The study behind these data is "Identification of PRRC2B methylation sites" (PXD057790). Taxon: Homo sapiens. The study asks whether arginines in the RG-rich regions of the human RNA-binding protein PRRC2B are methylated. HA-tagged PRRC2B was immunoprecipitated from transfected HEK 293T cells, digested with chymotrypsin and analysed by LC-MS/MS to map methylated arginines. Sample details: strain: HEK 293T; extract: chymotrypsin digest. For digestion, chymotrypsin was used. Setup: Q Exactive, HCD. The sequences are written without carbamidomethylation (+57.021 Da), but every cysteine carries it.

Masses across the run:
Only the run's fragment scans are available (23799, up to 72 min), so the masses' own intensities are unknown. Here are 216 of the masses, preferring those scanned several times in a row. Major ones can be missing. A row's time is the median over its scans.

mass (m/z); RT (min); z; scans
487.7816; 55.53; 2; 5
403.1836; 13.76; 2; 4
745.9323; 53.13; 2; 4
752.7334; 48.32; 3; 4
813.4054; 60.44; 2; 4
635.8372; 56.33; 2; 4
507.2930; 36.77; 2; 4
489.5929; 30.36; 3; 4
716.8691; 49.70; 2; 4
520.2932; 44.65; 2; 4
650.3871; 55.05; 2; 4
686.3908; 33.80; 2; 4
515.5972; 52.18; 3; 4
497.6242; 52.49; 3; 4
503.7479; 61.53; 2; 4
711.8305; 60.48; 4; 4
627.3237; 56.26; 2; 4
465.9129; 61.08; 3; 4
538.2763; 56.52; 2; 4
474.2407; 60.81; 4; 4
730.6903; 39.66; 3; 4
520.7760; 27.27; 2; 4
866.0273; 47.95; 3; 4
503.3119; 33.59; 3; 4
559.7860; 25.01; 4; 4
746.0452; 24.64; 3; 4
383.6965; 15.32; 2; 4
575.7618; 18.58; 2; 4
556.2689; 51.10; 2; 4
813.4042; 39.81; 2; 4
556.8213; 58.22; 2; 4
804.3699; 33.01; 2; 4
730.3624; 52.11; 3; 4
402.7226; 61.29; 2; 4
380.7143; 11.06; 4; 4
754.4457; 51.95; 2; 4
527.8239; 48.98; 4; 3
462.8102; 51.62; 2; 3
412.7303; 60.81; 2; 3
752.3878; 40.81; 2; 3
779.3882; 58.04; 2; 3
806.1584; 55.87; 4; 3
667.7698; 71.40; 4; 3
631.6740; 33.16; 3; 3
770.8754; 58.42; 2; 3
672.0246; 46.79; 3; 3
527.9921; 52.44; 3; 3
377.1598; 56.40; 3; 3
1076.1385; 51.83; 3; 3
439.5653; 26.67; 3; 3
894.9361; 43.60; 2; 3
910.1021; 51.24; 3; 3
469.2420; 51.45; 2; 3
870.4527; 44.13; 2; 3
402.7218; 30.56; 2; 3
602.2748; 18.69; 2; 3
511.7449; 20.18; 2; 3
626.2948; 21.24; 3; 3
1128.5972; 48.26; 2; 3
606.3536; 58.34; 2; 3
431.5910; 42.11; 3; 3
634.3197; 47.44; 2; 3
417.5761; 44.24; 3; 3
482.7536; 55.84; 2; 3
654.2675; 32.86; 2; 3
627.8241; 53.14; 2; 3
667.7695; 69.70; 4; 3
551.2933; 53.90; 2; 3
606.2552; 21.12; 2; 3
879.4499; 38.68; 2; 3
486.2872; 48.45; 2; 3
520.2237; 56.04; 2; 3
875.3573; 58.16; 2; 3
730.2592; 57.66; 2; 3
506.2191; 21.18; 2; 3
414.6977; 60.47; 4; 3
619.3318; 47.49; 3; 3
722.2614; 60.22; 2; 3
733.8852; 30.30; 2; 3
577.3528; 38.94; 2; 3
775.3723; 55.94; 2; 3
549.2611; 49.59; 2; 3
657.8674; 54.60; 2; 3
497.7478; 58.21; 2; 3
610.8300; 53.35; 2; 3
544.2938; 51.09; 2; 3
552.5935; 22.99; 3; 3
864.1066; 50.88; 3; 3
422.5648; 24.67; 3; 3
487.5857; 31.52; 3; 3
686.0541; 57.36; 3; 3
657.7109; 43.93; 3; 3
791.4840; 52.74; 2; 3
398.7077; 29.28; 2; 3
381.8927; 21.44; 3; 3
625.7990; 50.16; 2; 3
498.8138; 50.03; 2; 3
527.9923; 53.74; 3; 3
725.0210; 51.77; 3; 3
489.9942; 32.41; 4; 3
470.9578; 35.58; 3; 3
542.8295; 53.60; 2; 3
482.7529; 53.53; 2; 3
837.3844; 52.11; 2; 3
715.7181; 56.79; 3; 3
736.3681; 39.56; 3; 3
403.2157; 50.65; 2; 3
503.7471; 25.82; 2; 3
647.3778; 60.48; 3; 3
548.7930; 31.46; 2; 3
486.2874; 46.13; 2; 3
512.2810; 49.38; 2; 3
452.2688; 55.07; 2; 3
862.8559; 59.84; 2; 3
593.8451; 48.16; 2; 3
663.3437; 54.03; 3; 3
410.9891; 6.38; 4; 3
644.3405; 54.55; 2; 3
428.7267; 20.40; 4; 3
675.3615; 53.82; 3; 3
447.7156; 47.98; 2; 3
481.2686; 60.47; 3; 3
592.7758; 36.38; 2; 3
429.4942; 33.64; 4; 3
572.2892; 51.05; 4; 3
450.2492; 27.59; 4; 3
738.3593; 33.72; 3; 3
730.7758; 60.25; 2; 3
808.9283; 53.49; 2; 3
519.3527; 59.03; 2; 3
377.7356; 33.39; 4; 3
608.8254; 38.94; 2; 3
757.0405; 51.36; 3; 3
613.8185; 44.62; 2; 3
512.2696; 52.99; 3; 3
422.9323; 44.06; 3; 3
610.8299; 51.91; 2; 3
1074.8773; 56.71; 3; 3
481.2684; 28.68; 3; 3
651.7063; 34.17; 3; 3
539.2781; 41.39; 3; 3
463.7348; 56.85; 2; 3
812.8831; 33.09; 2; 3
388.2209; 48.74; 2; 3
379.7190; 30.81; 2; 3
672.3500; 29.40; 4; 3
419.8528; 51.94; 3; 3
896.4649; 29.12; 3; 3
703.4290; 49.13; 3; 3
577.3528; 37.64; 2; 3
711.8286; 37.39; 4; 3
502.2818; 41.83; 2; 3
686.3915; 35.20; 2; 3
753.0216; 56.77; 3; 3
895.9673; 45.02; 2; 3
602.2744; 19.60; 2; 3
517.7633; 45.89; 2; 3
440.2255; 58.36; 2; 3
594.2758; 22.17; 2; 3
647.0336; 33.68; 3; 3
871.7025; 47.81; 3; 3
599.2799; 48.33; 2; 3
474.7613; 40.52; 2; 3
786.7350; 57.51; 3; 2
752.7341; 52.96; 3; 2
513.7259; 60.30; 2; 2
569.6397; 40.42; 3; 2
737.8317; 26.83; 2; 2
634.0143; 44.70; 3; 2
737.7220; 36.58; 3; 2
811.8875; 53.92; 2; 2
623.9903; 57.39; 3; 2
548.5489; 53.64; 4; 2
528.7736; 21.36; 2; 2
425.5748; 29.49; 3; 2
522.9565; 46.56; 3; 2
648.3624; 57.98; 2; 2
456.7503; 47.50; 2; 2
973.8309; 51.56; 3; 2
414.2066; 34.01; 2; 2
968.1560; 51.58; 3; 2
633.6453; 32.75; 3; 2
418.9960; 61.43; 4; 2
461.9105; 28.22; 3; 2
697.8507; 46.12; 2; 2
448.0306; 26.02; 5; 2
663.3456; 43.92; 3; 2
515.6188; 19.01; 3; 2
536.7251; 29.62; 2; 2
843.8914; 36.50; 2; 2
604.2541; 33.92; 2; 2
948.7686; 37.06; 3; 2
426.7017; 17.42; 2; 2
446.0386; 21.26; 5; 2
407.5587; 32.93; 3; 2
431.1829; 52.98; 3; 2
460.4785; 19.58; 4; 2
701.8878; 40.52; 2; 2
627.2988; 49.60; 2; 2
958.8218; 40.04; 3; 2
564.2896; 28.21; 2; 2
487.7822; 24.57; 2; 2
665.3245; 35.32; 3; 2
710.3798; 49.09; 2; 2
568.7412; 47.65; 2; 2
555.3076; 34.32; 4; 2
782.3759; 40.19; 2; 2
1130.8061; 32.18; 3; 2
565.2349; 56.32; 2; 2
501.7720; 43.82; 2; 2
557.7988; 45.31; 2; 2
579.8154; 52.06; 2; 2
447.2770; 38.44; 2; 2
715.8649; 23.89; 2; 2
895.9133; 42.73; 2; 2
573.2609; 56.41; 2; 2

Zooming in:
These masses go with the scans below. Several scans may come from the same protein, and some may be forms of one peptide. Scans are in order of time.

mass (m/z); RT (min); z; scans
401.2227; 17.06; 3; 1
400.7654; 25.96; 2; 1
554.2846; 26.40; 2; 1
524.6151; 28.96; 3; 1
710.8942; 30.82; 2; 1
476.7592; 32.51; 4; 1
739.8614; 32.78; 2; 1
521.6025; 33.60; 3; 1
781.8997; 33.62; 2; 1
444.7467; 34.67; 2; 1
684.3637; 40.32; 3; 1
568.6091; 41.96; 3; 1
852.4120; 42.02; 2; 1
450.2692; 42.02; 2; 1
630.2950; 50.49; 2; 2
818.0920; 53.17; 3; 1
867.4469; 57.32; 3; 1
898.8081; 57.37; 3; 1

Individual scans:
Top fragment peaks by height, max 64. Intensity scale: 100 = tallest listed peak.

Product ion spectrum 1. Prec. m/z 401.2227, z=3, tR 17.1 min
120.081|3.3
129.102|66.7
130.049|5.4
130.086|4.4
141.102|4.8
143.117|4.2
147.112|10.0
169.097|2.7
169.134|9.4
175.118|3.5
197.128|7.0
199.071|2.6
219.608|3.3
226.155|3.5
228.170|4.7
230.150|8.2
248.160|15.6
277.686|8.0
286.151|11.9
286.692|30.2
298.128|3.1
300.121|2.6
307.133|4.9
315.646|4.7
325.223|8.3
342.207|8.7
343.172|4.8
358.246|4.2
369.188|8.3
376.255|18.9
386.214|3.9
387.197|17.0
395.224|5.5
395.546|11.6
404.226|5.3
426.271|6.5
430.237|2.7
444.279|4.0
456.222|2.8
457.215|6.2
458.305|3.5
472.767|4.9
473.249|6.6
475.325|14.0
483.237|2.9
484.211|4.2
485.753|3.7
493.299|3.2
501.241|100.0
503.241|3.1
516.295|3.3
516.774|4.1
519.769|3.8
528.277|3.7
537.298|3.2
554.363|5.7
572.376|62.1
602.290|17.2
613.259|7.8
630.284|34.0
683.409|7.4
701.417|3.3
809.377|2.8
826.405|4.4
Best match: RETNEPVKTK
Confidence: 0.99
Fragment assignments:
- y1-H2O, 129.102
- y1-NH3, 130.086
- y1, 147.112
- int PV-CO, 169.134
- int PV, 197.128
- int VK, 228.170
- y2-H2O, 230.150
- y2, 248.160
- y5-H2O++, 277.686
- b2, 286.151
- y5++, 286.692
- b5-NH3++, 307.133
- b5++, 315.646
- int PVK, 325.223
- y6-H2O++, 342.207
- y3-H2O, 358.246
- b3-H2O, 369.188
- y3, 376.255
- b3, 387.197
- parent-NH3+++, 395.546
- int PVKT, 426.271
- a4, 473.249
- y4, 475.325
- b4-NH3, 484.211
- b4, 501.241
- b9-NH3++, 519.769
- b9++, 528.277
- y5-H2O, 554.363
- y5, 572.376
- a5, 602.290
- b5-NH3, 613.259
- b5, 630.284
- y6-H2O, 683.409
- y6, 701.417
- b7-NH3, 809.377
- b7, 826.405

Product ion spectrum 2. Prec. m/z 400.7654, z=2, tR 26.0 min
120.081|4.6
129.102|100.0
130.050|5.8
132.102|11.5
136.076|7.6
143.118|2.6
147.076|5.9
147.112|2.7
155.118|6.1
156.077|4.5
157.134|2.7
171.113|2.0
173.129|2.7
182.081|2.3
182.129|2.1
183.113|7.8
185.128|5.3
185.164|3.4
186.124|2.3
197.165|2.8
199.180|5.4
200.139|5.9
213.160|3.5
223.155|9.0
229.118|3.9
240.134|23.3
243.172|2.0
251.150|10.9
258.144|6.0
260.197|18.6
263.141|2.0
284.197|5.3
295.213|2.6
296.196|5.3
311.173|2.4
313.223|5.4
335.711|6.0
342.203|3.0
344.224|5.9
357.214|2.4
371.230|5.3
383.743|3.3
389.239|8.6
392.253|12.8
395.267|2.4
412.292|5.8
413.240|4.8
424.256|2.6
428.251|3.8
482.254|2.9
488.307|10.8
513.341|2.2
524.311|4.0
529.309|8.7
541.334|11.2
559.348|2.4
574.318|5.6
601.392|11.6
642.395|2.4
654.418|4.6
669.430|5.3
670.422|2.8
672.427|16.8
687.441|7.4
Best match: KAIVEKL
Confidence: 0.99
Fragment assignments:
- y1, 132.102
- b2-H2O, 182.129
- b2-NH3, 183.113
- b2, 200.139
- y2-NH3, 243.172
- y2, 260.197
- int AIV, 284.197
- b3-H2O, 295.213
- b3-NH3, 296.196
- b3, 313.223
- int IVE, 342.203
- int VEK, 357.214
- y3-H2O, 371.230
- y3, 389.239
- parent-NH3++, 392.253
- b4-NH3, 395.267
- b4, 412.292
- int AIVE, 413.240
- y4, 488.307
- a5, 513.341
- b5-NH3, 524.311
- b5, 541.334
- y5, 601.392
- y6-H2O, 654.418
- b6, 669.430
- y6, 672.427

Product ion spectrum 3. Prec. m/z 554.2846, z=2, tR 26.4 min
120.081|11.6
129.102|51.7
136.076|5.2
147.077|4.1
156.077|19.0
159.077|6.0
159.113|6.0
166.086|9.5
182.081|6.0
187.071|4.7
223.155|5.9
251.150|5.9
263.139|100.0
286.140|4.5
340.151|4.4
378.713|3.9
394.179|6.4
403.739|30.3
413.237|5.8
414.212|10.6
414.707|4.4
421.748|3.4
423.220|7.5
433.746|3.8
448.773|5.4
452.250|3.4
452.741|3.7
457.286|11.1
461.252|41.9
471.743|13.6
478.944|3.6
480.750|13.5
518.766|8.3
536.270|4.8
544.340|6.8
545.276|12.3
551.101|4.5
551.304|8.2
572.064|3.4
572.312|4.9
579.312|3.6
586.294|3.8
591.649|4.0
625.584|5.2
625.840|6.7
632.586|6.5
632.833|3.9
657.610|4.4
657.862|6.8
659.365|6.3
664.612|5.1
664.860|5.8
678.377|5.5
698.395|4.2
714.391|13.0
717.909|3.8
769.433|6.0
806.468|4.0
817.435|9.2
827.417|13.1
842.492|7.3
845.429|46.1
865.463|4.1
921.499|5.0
Best match: ADDKRKMPF
Confidence: 0.99
Fragment assignments:
- imm F, 120.081
- a2, 159.077
- y1, 166.086
- b2, 187.071
- y2, 263.139
- y3, 394.179
- y6++, 403.739
- b7-H2O++, 414.212
- b7-NH3++, 414.707
- b7++, 423.220
- y7-H2O++, 452.250
- y7-NH3++, 452.741
- y7++, 461.252
- b8++, 471.743
- y8++, 518.766
- int KRKM, 544.340
- parent-H2O++, 545.276
- b5, 586.294
- y5, 678.377
- b6, 714.391
- y6, 806.468
- a7, 817.435
- b7-H2O, 827.417
- b7, 845.429
- y7, 921.499

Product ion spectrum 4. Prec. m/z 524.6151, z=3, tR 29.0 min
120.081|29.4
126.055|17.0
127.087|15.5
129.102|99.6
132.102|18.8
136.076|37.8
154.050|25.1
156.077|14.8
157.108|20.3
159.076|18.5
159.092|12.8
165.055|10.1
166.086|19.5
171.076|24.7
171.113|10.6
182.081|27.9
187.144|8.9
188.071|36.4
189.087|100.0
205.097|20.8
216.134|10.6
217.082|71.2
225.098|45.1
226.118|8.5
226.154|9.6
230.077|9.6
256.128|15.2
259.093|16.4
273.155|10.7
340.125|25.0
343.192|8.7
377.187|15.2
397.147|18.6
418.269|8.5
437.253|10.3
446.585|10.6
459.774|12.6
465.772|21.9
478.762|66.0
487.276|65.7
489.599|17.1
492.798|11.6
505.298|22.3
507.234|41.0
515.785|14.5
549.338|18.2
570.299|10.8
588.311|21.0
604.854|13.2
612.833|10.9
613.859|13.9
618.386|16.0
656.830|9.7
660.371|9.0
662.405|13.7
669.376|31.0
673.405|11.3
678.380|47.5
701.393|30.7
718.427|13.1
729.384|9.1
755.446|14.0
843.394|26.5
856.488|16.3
Best match: SEEELKTHISKGTL
Confidence: 0.99
Fragment assignments:
- y1, 132.102
- a2, 189.087
- b2, 217.082
- int SKG, 273.155
- y4, 418.269
- y9++, 492.798
- y5, 505.298
- y10++, 549.338
- y11-H2O++, 604.854
- y11++, 613.859
- y6, 618.386
- y12-H2O++, 669.376
- y12++, 678.380
- y7, 755.446
- y8, 856.488

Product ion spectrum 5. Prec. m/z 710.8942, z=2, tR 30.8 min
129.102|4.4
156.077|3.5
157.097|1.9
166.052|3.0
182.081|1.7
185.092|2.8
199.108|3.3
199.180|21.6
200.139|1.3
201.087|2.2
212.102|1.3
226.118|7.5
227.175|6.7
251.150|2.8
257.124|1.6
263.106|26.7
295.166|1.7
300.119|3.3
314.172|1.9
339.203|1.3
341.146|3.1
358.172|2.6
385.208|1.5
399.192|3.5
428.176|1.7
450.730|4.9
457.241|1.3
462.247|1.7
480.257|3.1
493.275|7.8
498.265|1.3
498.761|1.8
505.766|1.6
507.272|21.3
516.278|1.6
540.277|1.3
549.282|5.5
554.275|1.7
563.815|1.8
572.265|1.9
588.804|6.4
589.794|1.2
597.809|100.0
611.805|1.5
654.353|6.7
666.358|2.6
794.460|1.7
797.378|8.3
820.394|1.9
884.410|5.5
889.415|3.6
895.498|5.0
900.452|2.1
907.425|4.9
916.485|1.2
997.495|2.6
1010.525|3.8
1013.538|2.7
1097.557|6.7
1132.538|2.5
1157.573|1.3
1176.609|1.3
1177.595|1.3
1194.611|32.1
Best match: LLPSDTKRSQIY
Confidence: 0.99
Fragment assignments:
- int PS-CO, 157.097
- y1, 182.081
- int PS, 185.092
- a2, 199.180
- b2, 227.175
- y2, 295.166
- int PSD, 300.119
- y8++, 505.766
- y9-H2O++, 540.277
- y9++, 549.282
- b10++, 563.815
- y10-H2O++, 588.804
- y10++, 597.809
- y11++, 654.353
- y5, 666.358
- y7, 895.498
- y8, 1010.525
- y9, 1097.557
- y10-H2O, 1176.609
- y10, 1194.611

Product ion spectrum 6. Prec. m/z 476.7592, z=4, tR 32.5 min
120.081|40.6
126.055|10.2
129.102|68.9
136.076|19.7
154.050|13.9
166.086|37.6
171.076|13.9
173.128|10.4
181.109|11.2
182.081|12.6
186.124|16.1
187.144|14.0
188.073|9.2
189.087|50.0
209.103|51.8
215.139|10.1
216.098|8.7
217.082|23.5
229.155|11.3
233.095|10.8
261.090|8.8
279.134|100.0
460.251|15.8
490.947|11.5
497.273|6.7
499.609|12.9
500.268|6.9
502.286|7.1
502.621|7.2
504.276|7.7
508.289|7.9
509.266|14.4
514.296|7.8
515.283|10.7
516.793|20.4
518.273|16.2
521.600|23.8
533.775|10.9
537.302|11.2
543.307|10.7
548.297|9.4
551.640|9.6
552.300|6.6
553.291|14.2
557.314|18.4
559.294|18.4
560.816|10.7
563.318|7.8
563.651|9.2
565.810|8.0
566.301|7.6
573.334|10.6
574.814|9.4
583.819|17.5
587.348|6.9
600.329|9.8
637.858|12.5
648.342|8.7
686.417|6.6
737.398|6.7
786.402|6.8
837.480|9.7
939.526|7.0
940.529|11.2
Best match: SEEELKTHISKGTLGKF
Confidence: 0.60
Fragment assignments:
- imm F, 120.081
- y1, 166.086
- a2, 189.087
- b2, 217.082
- y15+++, 563.318
- y15+++ isotope, 563.651
- y8, 837.480

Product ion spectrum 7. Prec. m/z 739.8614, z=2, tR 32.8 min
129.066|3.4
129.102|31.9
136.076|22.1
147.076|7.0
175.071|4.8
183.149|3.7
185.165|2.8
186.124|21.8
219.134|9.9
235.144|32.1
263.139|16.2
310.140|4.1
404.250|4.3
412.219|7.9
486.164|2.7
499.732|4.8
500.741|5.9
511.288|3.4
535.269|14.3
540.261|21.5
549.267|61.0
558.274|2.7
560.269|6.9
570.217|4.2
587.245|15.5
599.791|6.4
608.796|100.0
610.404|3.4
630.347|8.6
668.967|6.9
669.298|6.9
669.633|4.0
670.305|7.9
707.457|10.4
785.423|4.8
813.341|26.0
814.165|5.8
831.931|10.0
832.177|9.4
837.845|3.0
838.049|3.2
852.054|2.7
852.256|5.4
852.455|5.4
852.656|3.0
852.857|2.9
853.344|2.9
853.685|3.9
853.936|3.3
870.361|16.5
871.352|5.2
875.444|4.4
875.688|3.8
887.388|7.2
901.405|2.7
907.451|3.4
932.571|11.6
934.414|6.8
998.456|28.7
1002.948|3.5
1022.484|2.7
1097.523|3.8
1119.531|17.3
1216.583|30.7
Best match: VYPPDYNPEGKVT
Confidence: 0.99
Fragment assignments:
- imm Y, 136.076
- y2, 219.134
- a2, 235.144
- b2, 263.139
- int PPD, 310.140
- y4, 404.250
- int PEGK, 412.219
- int PEGKV, 511.288
- y10++, 560.269
- int PPDYN, 587.245
- y11-H2O++, 599.791
- y11++, 608.796
- y6, 630.347
- y8, 907.451
- y9, 1022.484
- y10, 1119.531
- y11, 1216.583

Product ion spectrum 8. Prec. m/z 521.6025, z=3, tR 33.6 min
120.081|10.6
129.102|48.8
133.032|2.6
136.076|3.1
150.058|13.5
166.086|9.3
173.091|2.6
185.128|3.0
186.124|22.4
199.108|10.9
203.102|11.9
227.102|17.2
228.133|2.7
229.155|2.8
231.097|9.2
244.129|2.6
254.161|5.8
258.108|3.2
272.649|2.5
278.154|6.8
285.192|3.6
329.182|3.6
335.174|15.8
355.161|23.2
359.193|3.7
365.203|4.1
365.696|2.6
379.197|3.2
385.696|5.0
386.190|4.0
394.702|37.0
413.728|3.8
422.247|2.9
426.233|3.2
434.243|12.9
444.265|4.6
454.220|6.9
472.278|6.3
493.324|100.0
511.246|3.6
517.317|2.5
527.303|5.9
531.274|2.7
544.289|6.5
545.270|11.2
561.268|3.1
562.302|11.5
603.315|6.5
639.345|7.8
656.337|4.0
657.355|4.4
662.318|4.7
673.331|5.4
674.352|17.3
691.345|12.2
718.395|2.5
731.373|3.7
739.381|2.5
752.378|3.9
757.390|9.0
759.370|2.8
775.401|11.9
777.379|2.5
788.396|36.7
Best match: TEKIMATPEQVGKM
Confidence: 0.99
Fragment assignments:
- y1, 150.058
- int AT, 173.091
- int GK, 186.124
- int TP, 199.108
- a2, 203.102
- int PE, 227.102
- int QV, 228.133
- b2, 231.097
- int EQ, 258.108
- y2, 278.154
- int VGK, 285.192
- y3, 335.174
- int PEQ, 355.161
- b3, 359.193
- b7-H2O++, 379.197
- y7-H2O++, 385.696
- y7-NH3++, 386.190
- y7++, 394.702
- y4, 434.243
- int KIMA, 444.265
- b4, 472.278
- y5-NH3, 545.270
- y5, 562.302
- b5, 603.315
- int PEQVGK, 639.345
- b6-H2O, 656.337
- y6-H2O, 673.331
- b6, 674.352
- y6, 691.345
- y13++, 731.373
- b7-H2O, 757.390
- b7, 775.401
- y7, 788.396

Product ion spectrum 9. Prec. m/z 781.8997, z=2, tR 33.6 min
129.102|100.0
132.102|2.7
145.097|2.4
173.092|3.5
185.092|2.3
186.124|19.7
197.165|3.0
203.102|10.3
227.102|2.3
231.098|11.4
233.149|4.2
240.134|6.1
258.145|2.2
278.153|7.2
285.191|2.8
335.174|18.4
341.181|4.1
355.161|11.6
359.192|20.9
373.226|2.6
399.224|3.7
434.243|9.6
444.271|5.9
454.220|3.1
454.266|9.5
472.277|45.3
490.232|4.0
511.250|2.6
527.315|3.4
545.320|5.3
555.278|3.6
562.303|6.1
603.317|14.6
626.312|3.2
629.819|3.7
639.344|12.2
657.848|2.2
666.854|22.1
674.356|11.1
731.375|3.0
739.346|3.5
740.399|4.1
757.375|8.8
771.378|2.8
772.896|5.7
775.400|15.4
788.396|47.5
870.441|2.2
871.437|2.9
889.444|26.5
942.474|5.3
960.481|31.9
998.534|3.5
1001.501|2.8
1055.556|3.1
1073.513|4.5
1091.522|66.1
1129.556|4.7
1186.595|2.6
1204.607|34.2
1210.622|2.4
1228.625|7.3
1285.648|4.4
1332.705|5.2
Same neutral mass as scan 8, in a different charge state and at about the same time. Recurring here: scan 8's b6, b7, y2, y3, y4, y5, y7 and y13++.
Best match: TEKIMATPEQVGKM
Confidence: 0.99
Fragment assignments:
- int AT-CO, 145.097
- int AT, 173.092
- int GK, 186.124
- a2, 203.102
- int PE, 227.102
- b2, 231.098
- int EK-H2O, 240.134
- int EK, 258.145
- y2, 278.153
- int VGK, 285.191
- y3, 335.174
- b3-H2O, 341.181
- int PEQ, 355.161
- b3, 359.192
- int KIM, 373.226
- y4, 434.243
- b4-H2O, 454.266
- b4, 472.277
- int PEQVG, 511.250
- y5, 562.303
- b5, 603.317
- int PEQVGK, 639.344
- y12-H2O++, 657.848
- y12++, 666.854
- b6, 674.356
- y13++, 731.375
- y7-NH3, 771.378
- parent-H2O++, 772.896
- b7, 775.400
- y7, 788.396
- y8-H2O, 871.437
- y8, 889.444
- y9-H2O, 942.474
- y9, 960.481
- b9, 1001.501
- y10-H2O, 1073.513
- y10, 1091.522
- b10, 1129.556
- y11-H2O, 1186.595
- y11, 1204.607
- b11-H2O, 1210.622
- b11, 1228.625
- b12, 1285.648
- y12, 1332.705

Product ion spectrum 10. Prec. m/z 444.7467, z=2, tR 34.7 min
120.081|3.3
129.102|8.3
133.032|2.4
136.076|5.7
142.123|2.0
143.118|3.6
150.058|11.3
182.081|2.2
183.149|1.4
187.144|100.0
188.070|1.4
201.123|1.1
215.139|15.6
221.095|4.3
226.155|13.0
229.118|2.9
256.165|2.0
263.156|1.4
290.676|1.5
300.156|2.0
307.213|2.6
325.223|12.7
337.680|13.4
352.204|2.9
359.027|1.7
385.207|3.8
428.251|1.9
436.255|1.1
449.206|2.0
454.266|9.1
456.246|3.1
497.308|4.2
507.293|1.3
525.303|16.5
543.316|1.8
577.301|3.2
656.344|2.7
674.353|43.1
Best match: TLPKVEAM
Confidence: 0.99
Fragment assignments:
- y1, 150.058
- a2, 187.144
- int VE-CO, 201.123
- b2, 215.139
- y2, 221.095
- int PK, 226.155
- int VE, 229.118
- int VEA, 300.156
- int PKV, 325.223
- y6++, 337.680
- int KVEA, 428.251
- y4, 449.206
- int PKVE, 454.266
- int PKVEA, 525.303
- y5, 577.301
- y6-H2O, 656.344
- y6, 674.353

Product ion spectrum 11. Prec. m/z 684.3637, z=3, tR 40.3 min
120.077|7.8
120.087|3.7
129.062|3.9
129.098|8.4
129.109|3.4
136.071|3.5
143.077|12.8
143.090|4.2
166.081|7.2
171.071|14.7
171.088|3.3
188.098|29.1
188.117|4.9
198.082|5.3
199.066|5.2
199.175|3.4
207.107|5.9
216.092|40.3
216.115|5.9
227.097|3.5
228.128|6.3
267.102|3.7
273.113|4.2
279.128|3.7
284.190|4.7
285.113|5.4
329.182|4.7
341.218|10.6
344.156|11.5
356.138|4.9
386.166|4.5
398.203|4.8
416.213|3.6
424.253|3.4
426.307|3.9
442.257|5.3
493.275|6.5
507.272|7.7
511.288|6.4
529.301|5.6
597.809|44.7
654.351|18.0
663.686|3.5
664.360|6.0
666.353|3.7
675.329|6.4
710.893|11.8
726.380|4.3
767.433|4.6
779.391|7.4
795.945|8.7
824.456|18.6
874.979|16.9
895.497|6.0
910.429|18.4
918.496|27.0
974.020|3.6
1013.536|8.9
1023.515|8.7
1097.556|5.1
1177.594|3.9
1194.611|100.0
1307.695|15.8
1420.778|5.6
Relative to scan 5, this peptide measures about 630.30 Da heavier. Recurring here: that scan's y5, y7, y9, y10, y10++ and y11++.
Best match: NTSTGGLLLPSDTKRSQIY
Confidence: 0.99
Fragment assignments:
- int SQI, 329.182
- int GGLL, 341.218
- b4-H2O, 386.166
- y10++, 597.809
- y11++, 654.351
- y5, 666.353
- y12++, 710.893
- b8-H2O, 726.380
- y13++, 767.433
- y14++, 795.945
- y15++, 824.456
- y16++, 874.979
- y7, 895.497
- y17++, 918.496
- y9, 1097.556
- y10-NH3, 1177.594
- y10, 1194.611
- y11, 1307.695
- y12, 1420.778

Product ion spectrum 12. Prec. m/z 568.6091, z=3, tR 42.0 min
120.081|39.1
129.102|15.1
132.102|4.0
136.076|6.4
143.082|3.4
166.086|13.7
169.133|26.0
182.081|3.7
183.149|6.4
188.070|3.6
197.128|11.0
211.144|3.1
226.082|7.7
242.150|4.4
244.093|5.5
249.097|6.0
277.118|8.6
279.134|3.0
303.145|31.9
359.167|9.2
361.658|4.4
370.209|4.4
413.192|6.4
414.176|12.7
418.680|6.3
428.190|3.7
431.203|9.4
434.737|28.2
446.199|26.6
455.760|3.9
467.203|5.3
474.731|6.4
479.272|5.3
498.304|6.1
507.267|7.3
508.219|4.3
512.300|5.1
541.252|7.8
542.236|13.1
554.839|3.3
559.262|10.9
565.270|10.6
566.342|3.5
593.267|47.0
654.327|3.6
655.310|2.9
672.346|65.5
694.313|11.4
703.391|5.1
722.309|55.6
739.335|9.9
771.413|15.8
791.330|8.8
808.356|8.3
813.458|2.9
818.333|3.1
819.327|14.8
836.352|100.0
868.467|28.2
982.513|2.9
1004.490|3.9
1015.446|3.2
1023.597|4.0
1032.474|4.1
Best match: RSDSFENPVLQQHF
Confidence: 0.99
Fragment assignments:
- imm F, 120.081
- y1, 166.086
- int PV-CO, 169.133
- int PV, 197.128
- int EN-H2O, 226.082
- int LQ, 242.150
- int EN, 244.093
- int FE, 277.118
- y2, 303.145
- b3, 359.167
- b6++, 361.658
- int LQQ, 370.209
- y3-H2O, 413.192
- y3-NH3, 414.176
- b7++, 418.680
- b4-H2O, 428.190
- y3, 431.203
- y7++, 434.737
- b4, 446.199
- b8++, 467.203
- int LQQH, 507.267
- y4-H2O, 541.252
- y4-NH3, 542.236
- y4, 559.262
- a5, 565.270
- b5, 593.267
- y5, 672.346
- a6, 694.313
- int PVLQQH, 703.391
- b6, 722.309
- y6, 771.413
- a7, 808.356
- b7-NH3, 819.327
- b7, 836.352
- y7, 868.467
- y8, 982.513
- b9-NH3, 1015.446
- b9, 1032.474

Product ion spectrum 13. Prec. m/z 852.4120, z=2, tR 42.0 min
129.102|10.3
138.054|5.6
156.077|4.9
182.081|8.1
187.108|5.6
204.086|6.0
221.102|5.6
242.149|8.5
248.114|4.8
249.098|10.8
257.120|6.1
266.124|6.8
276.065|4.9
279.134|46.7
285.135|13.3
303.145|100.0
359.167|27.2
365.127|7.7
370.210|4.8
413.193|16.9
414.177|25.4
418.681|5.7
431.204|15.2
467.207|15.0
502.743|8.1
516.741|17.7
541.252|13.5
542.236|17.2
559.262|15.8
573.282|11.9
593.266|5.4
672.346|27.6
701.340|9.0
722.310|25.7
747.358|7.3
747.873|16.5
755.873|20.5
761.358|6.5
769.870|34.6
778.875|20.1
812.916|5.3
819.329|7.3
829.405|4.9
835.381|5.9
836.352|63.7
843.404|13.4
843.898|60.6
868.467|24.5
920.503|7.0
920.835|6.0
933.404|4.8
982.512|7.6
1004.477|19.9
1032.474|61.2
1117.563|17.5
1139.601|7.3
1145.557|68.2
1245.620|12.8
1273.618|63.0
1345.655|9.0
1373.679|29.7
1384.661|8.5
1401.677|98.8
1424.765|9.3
The same neutral mass as scan 12, at another charge and at about the same time. Shared peaks include scan 12's b8++, b9, y2, y3, y4, y5, y7 and y8.
Best match: RSDSFENPVLQQHF
Confidence: 0.99
Fragment assignments:
- int LQ, 242.149
- int QH, 266.124
- y2-H2O, 285.135
- y2, 303.145
- b3, 359.167
- int LQQ, 370.210
- y3-H2O, 413.193
- y3-NH3, 414.177
- b7++, 418.681
- y3, 431.204
- b8++, 467.207
- b9++, 516.741
- y4-H2O, 541.252
- y4-NH3, 542.236
- y4, 559.262
- b10++, 573.282
- b5, 593.266
- y5, 672.346
- b12++, 701.340
- b6, 722.310
- b13-NH3++, 761.358
- b13++, 769.870
- b7-NH3, 819.329
- b7, 836.352
- parent-H2O++, 843.404
- parent-NH3++, 843.898
- y7, 868.467
- b8, 933.404
- y8, 982.512
- a9, 1004.477
- b9, 1032.474
- a10, 1117.563
- b10, 1145.557
- a11, 1245.620
- b11, 1273.618
- y11, 1345.655
- a12, 1373.679
- b12-NH3, 1384.661
- b12, 1401.677

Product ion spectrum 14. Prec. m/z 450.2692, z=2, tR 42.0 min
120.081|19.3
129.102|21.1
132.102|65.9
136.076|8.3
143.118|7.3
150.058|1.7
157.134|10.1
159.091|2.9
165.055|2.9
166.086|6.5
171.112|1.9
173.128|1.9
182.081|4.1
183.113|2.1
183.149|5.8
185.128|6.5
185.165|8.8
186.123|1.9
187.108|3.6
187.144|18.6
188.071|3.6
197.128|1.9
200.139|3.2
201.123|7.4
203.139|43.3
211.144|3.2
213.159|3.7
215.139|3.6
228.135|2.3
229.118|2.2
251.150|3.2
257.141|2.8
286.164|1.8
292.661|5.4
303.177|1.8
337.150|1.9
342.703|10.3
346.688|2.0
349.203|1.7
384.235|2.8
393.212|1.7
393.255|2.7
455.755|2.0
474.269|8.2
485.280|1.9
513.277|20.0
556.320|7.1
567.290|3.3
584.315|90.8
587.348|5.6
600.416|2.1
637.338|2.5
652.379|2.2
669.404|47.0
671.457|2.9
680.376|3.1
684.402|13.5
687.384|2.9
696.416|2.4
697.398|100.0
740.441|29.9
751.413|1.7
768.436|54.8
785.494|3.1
Best match: RNLEALAL
Confidence: 0.85
Fragment assignments:
- y1, 132.102
- y2-H2O, 185.128
- int NL-CO, 200.139
- y2, 203.139
- int NL, 228.135
- b4++, 257.141
- b5++, 292.661
- b6++, 349.203
- b3, 384.235
- a4, 485.280
- b4, 513.277
- a5, 556.320
- b5-NH3, 567.290
- b5, 584.315
- a6, 669.404
- b6-NH3, 680.376
- b6, 697.398
- a7, 740.441
- b7-NH3, 751.413
- b7, 768.436

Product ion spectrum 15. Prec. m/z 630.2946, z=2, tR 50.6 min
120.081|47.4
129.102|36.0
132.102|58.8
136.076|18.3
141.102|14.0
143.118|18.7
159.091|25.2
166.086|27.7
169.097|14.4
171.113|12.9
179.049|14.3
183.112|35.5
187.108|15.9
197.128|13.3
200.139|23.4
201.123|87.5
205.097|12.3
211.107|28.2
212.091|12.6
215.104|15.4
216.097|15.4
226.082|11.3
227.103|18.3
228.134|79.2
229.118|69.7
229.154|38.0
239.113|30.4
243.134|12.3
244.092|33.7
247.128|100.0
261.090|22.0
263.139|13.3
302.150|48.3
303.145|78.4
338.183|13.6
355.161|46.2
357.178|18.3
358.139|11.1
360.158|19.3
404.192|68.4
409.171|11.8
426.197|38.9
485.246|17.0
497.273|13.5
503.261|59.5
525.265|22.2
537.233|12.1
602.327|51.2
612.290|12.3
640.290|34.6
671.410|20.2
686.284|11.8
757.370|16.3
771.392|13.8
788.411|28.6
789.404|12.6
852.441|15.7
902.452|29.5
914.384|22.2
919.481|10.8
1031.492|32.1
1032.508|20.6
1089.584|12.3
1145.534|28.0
Best match: DLMEPEQAVDL
Confidence: 0.95
Fragment assignments:
- y1, 132.102
- a2, 201.123
- b2-H2O, 211.107
- b2, 229.118
- y2, 247.128
- int PEQ, 355.161
- b3, 360.158
- int PEQA, 426.197
- int PEQAV, 525.265
- int PEQAVD, 640.290
- y7, 771.392
- b8, 914.384

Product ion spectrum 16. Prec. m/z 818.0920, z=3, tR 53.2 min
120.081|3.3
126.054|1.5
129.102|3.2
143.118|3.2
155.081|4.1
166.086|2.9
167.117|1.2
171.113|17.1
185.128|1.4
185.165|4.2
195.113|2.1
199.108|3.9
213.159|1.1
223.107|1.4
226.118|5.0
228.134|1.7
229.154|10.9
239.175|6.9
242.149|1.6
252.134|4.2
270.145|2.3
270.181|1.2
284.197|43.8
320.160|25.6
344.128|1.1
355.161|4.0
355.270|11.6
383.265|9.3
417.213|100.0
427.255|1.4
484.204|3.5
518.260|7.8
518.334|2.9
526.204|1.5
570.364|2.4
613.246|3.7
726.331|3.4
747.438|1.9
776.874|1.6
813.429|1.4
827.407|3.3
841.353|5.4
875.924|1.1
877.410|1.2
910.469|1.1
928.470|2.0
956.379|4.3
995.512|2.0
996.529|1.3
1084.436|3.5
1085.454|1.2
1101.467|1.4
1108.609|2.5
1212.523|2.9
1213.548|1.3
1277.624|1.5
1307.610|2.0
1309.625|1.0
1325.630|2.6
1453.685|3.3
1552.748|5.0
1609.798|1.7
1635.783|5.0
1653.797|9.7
Best match: VALVPQEEELDDQKIQVTPPGF
Confidence: 0.90
Fragment assignments:
- imm F, 120.081
- a2, 143.118
- int PG, 155.081
- y1, 166.086
- int PP-CO, 167.117
- b2, 171.113
- int AL, 185.128
- int LV-CO, 185.165
- int PP, 195.113
- int TP, 199.108
- int LV, 213.159
- y2, 223.107
- int PQ, 226.118
- int QV, 228.134
- int IQ, 242.149
- int PPG, 252.134
- b3, 284.197
- y3, 320.160
- int PQE, 355.161
- a4, 355.270
- b4, 383.265
- y4, 417.213
- int PQEE, 484.204
- y5, 518.260
- int PQEEE, 613.246
- int PQEEEL, 726.331
- b9, 995.512

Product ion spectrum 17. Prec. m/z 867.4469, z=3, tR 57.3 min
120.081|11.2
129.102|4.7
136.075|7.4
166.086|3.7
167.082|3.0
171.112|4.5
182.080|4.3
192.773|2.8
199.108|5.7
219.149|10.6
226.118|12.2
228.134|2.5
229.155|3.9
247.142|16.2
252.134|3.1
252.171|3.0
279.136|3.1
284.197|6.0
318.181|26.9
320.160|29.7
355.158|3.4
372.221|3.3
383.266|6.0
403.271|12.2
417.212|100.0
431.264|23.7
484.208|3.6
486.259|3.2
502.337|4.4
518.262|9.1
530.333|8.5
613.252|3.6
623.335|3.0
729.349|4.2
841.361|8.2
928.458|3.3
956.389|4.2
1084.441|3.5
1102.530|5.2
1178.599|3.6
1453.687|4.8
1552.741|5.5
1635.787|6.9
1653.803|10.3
Best match: FVALVPQEEELDDQKIQVTPPGF selected as M+1
Confidence: 0.85
Fragment assignments:
- imm F, 120.081
- y1, 166.086
- int VA, 171.112
- int TP, 199.108
- a2, 219.149
- int PQ, 226.118
- int QV, 228.134
- b2, 247.142
- int PPG, 252.134
- int VAL, 284.197
- b3, 318.181
- y3, 320.160
- int PQE, 355.158
- int VALV, 383.266
- a4, 403.271
- y4, 417.212
- b4, 431.264
- a5, 502.337
- y5, 518.262
- b5, 530.333

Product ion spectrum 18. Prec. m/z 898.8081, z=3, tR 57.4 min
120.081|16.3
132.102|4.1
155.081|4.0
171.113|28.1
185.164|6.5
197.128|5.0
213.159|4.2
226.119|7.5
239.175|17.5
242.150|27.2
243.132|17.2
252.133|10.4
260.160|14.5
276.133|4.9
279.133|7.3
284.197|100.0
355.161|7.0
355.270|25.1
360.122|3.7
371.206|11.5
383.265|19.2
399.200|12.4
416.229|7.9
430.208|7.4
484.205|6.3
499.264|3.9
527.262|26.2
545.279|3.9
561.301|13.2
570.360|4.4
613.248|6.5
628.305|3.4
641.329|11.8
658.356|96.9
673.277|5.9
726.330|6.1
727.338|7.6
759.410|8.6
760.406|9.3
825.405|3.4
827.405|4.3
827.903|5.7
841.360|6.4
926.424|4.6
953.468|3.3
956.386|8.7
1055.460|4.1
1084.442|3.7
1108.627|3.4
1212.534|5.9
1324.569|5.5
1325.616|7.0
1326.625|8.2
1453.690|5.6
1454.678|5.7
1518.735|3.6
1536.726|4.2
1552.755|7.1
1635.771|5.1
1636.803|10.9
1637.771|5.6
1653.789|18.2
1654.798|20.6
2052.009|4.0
Best match: VALVPQEEELDDQKIQVTPPGFQL selected as M+1
Confidence: 0.90
Fragment assignments:
- imm F, 120.081
- y1, 132.102
- int PG, 155.081
- b2, 171.113
- int LV-CO, 185.164
- int VP, 197.128
- int LV, 213.159
- int PQ, 226.119
- y2-H2O, 242.150
- y2-NH3, 243.132
- int PPG, 252.133
- y2, 260.160
- int FQ, 276.133
- b3, 284.197
- int PQE, 355.161
- a4, 355.270
- b4, 383.265
- int PPGF, 399.200
- int PGFQ, 430.208
- int PQEE, 484.205
- int PPGFQ, 527.262
- y5, 561.301
- int PQEEE, 613.248
- y6-NH3, 641.329
- y6, 658.356
- int PQEEEL, 726.330
- int PQEEEL isotope, 727.338
- y7, 759.410

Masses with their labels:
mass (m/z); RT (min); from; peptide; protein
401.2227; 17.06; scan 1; RETNEPVKTK; XRCC6
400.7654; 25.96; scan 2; KAIVEKL; XRCC6 (or a close relative)
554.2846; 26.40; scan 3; ADDKRKMPF; XRCC6
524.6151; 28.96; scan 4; SEEELKTHISKGTL; XRCC6
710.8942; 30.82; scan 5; LLPSDTKRSQIY; XRCC6
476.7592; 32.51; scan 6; SEEELKTHISKGTLGKF (uncertain); XRCC6, if the peptide is right
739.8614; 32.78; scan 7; VYPPDYNPEGKVT; XRCC6
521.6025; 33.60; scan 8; TEKIMATPEQVGKM; XRCC6
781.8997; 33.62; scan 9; TEKIMATPEQVGKM; XRCC6
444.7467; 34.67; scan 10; TLPKVEAM; XRCC6
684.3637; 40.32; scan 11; NTSTGGLLLPSDTKRSQIY; XRCC6
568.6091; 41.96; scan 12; RSDSFENPVLQQHF; XRCC6
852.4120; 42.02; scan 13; RSDSFENPVLQQHF; XRCC6
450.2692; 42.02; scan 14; RNLEALAL; XRCC6
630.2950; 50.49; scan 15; DLMEPEQAVDL; XRCC6
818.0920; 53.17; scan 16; VALVPQEEELDDQKIQVTPPGF; XRCC6
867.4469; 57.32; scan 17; FVALVPQEEELDDQKIQVTPPGF selected as M+1; XRCC6
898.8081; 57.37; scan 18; VALVPQEEELDDQKIQVTPPGFQL selected as M+1; XRCC6

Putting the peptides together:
- Scans 1, 2, 3, 4, 5, 7, 8, 9, 10, 11, 12, 13, 14, 15, 16, 17 and 18: 15 peptides of X-ray repair cross-complementing protein 6 (XRCC6, P12956). These scans cover residues 290-299, 304-322, 410-434, 440-469, 474-514, 529-541 and 560-573 of its 609 residues. 1 of the peptides could also come from a close relative. Scan 6 may belong here too.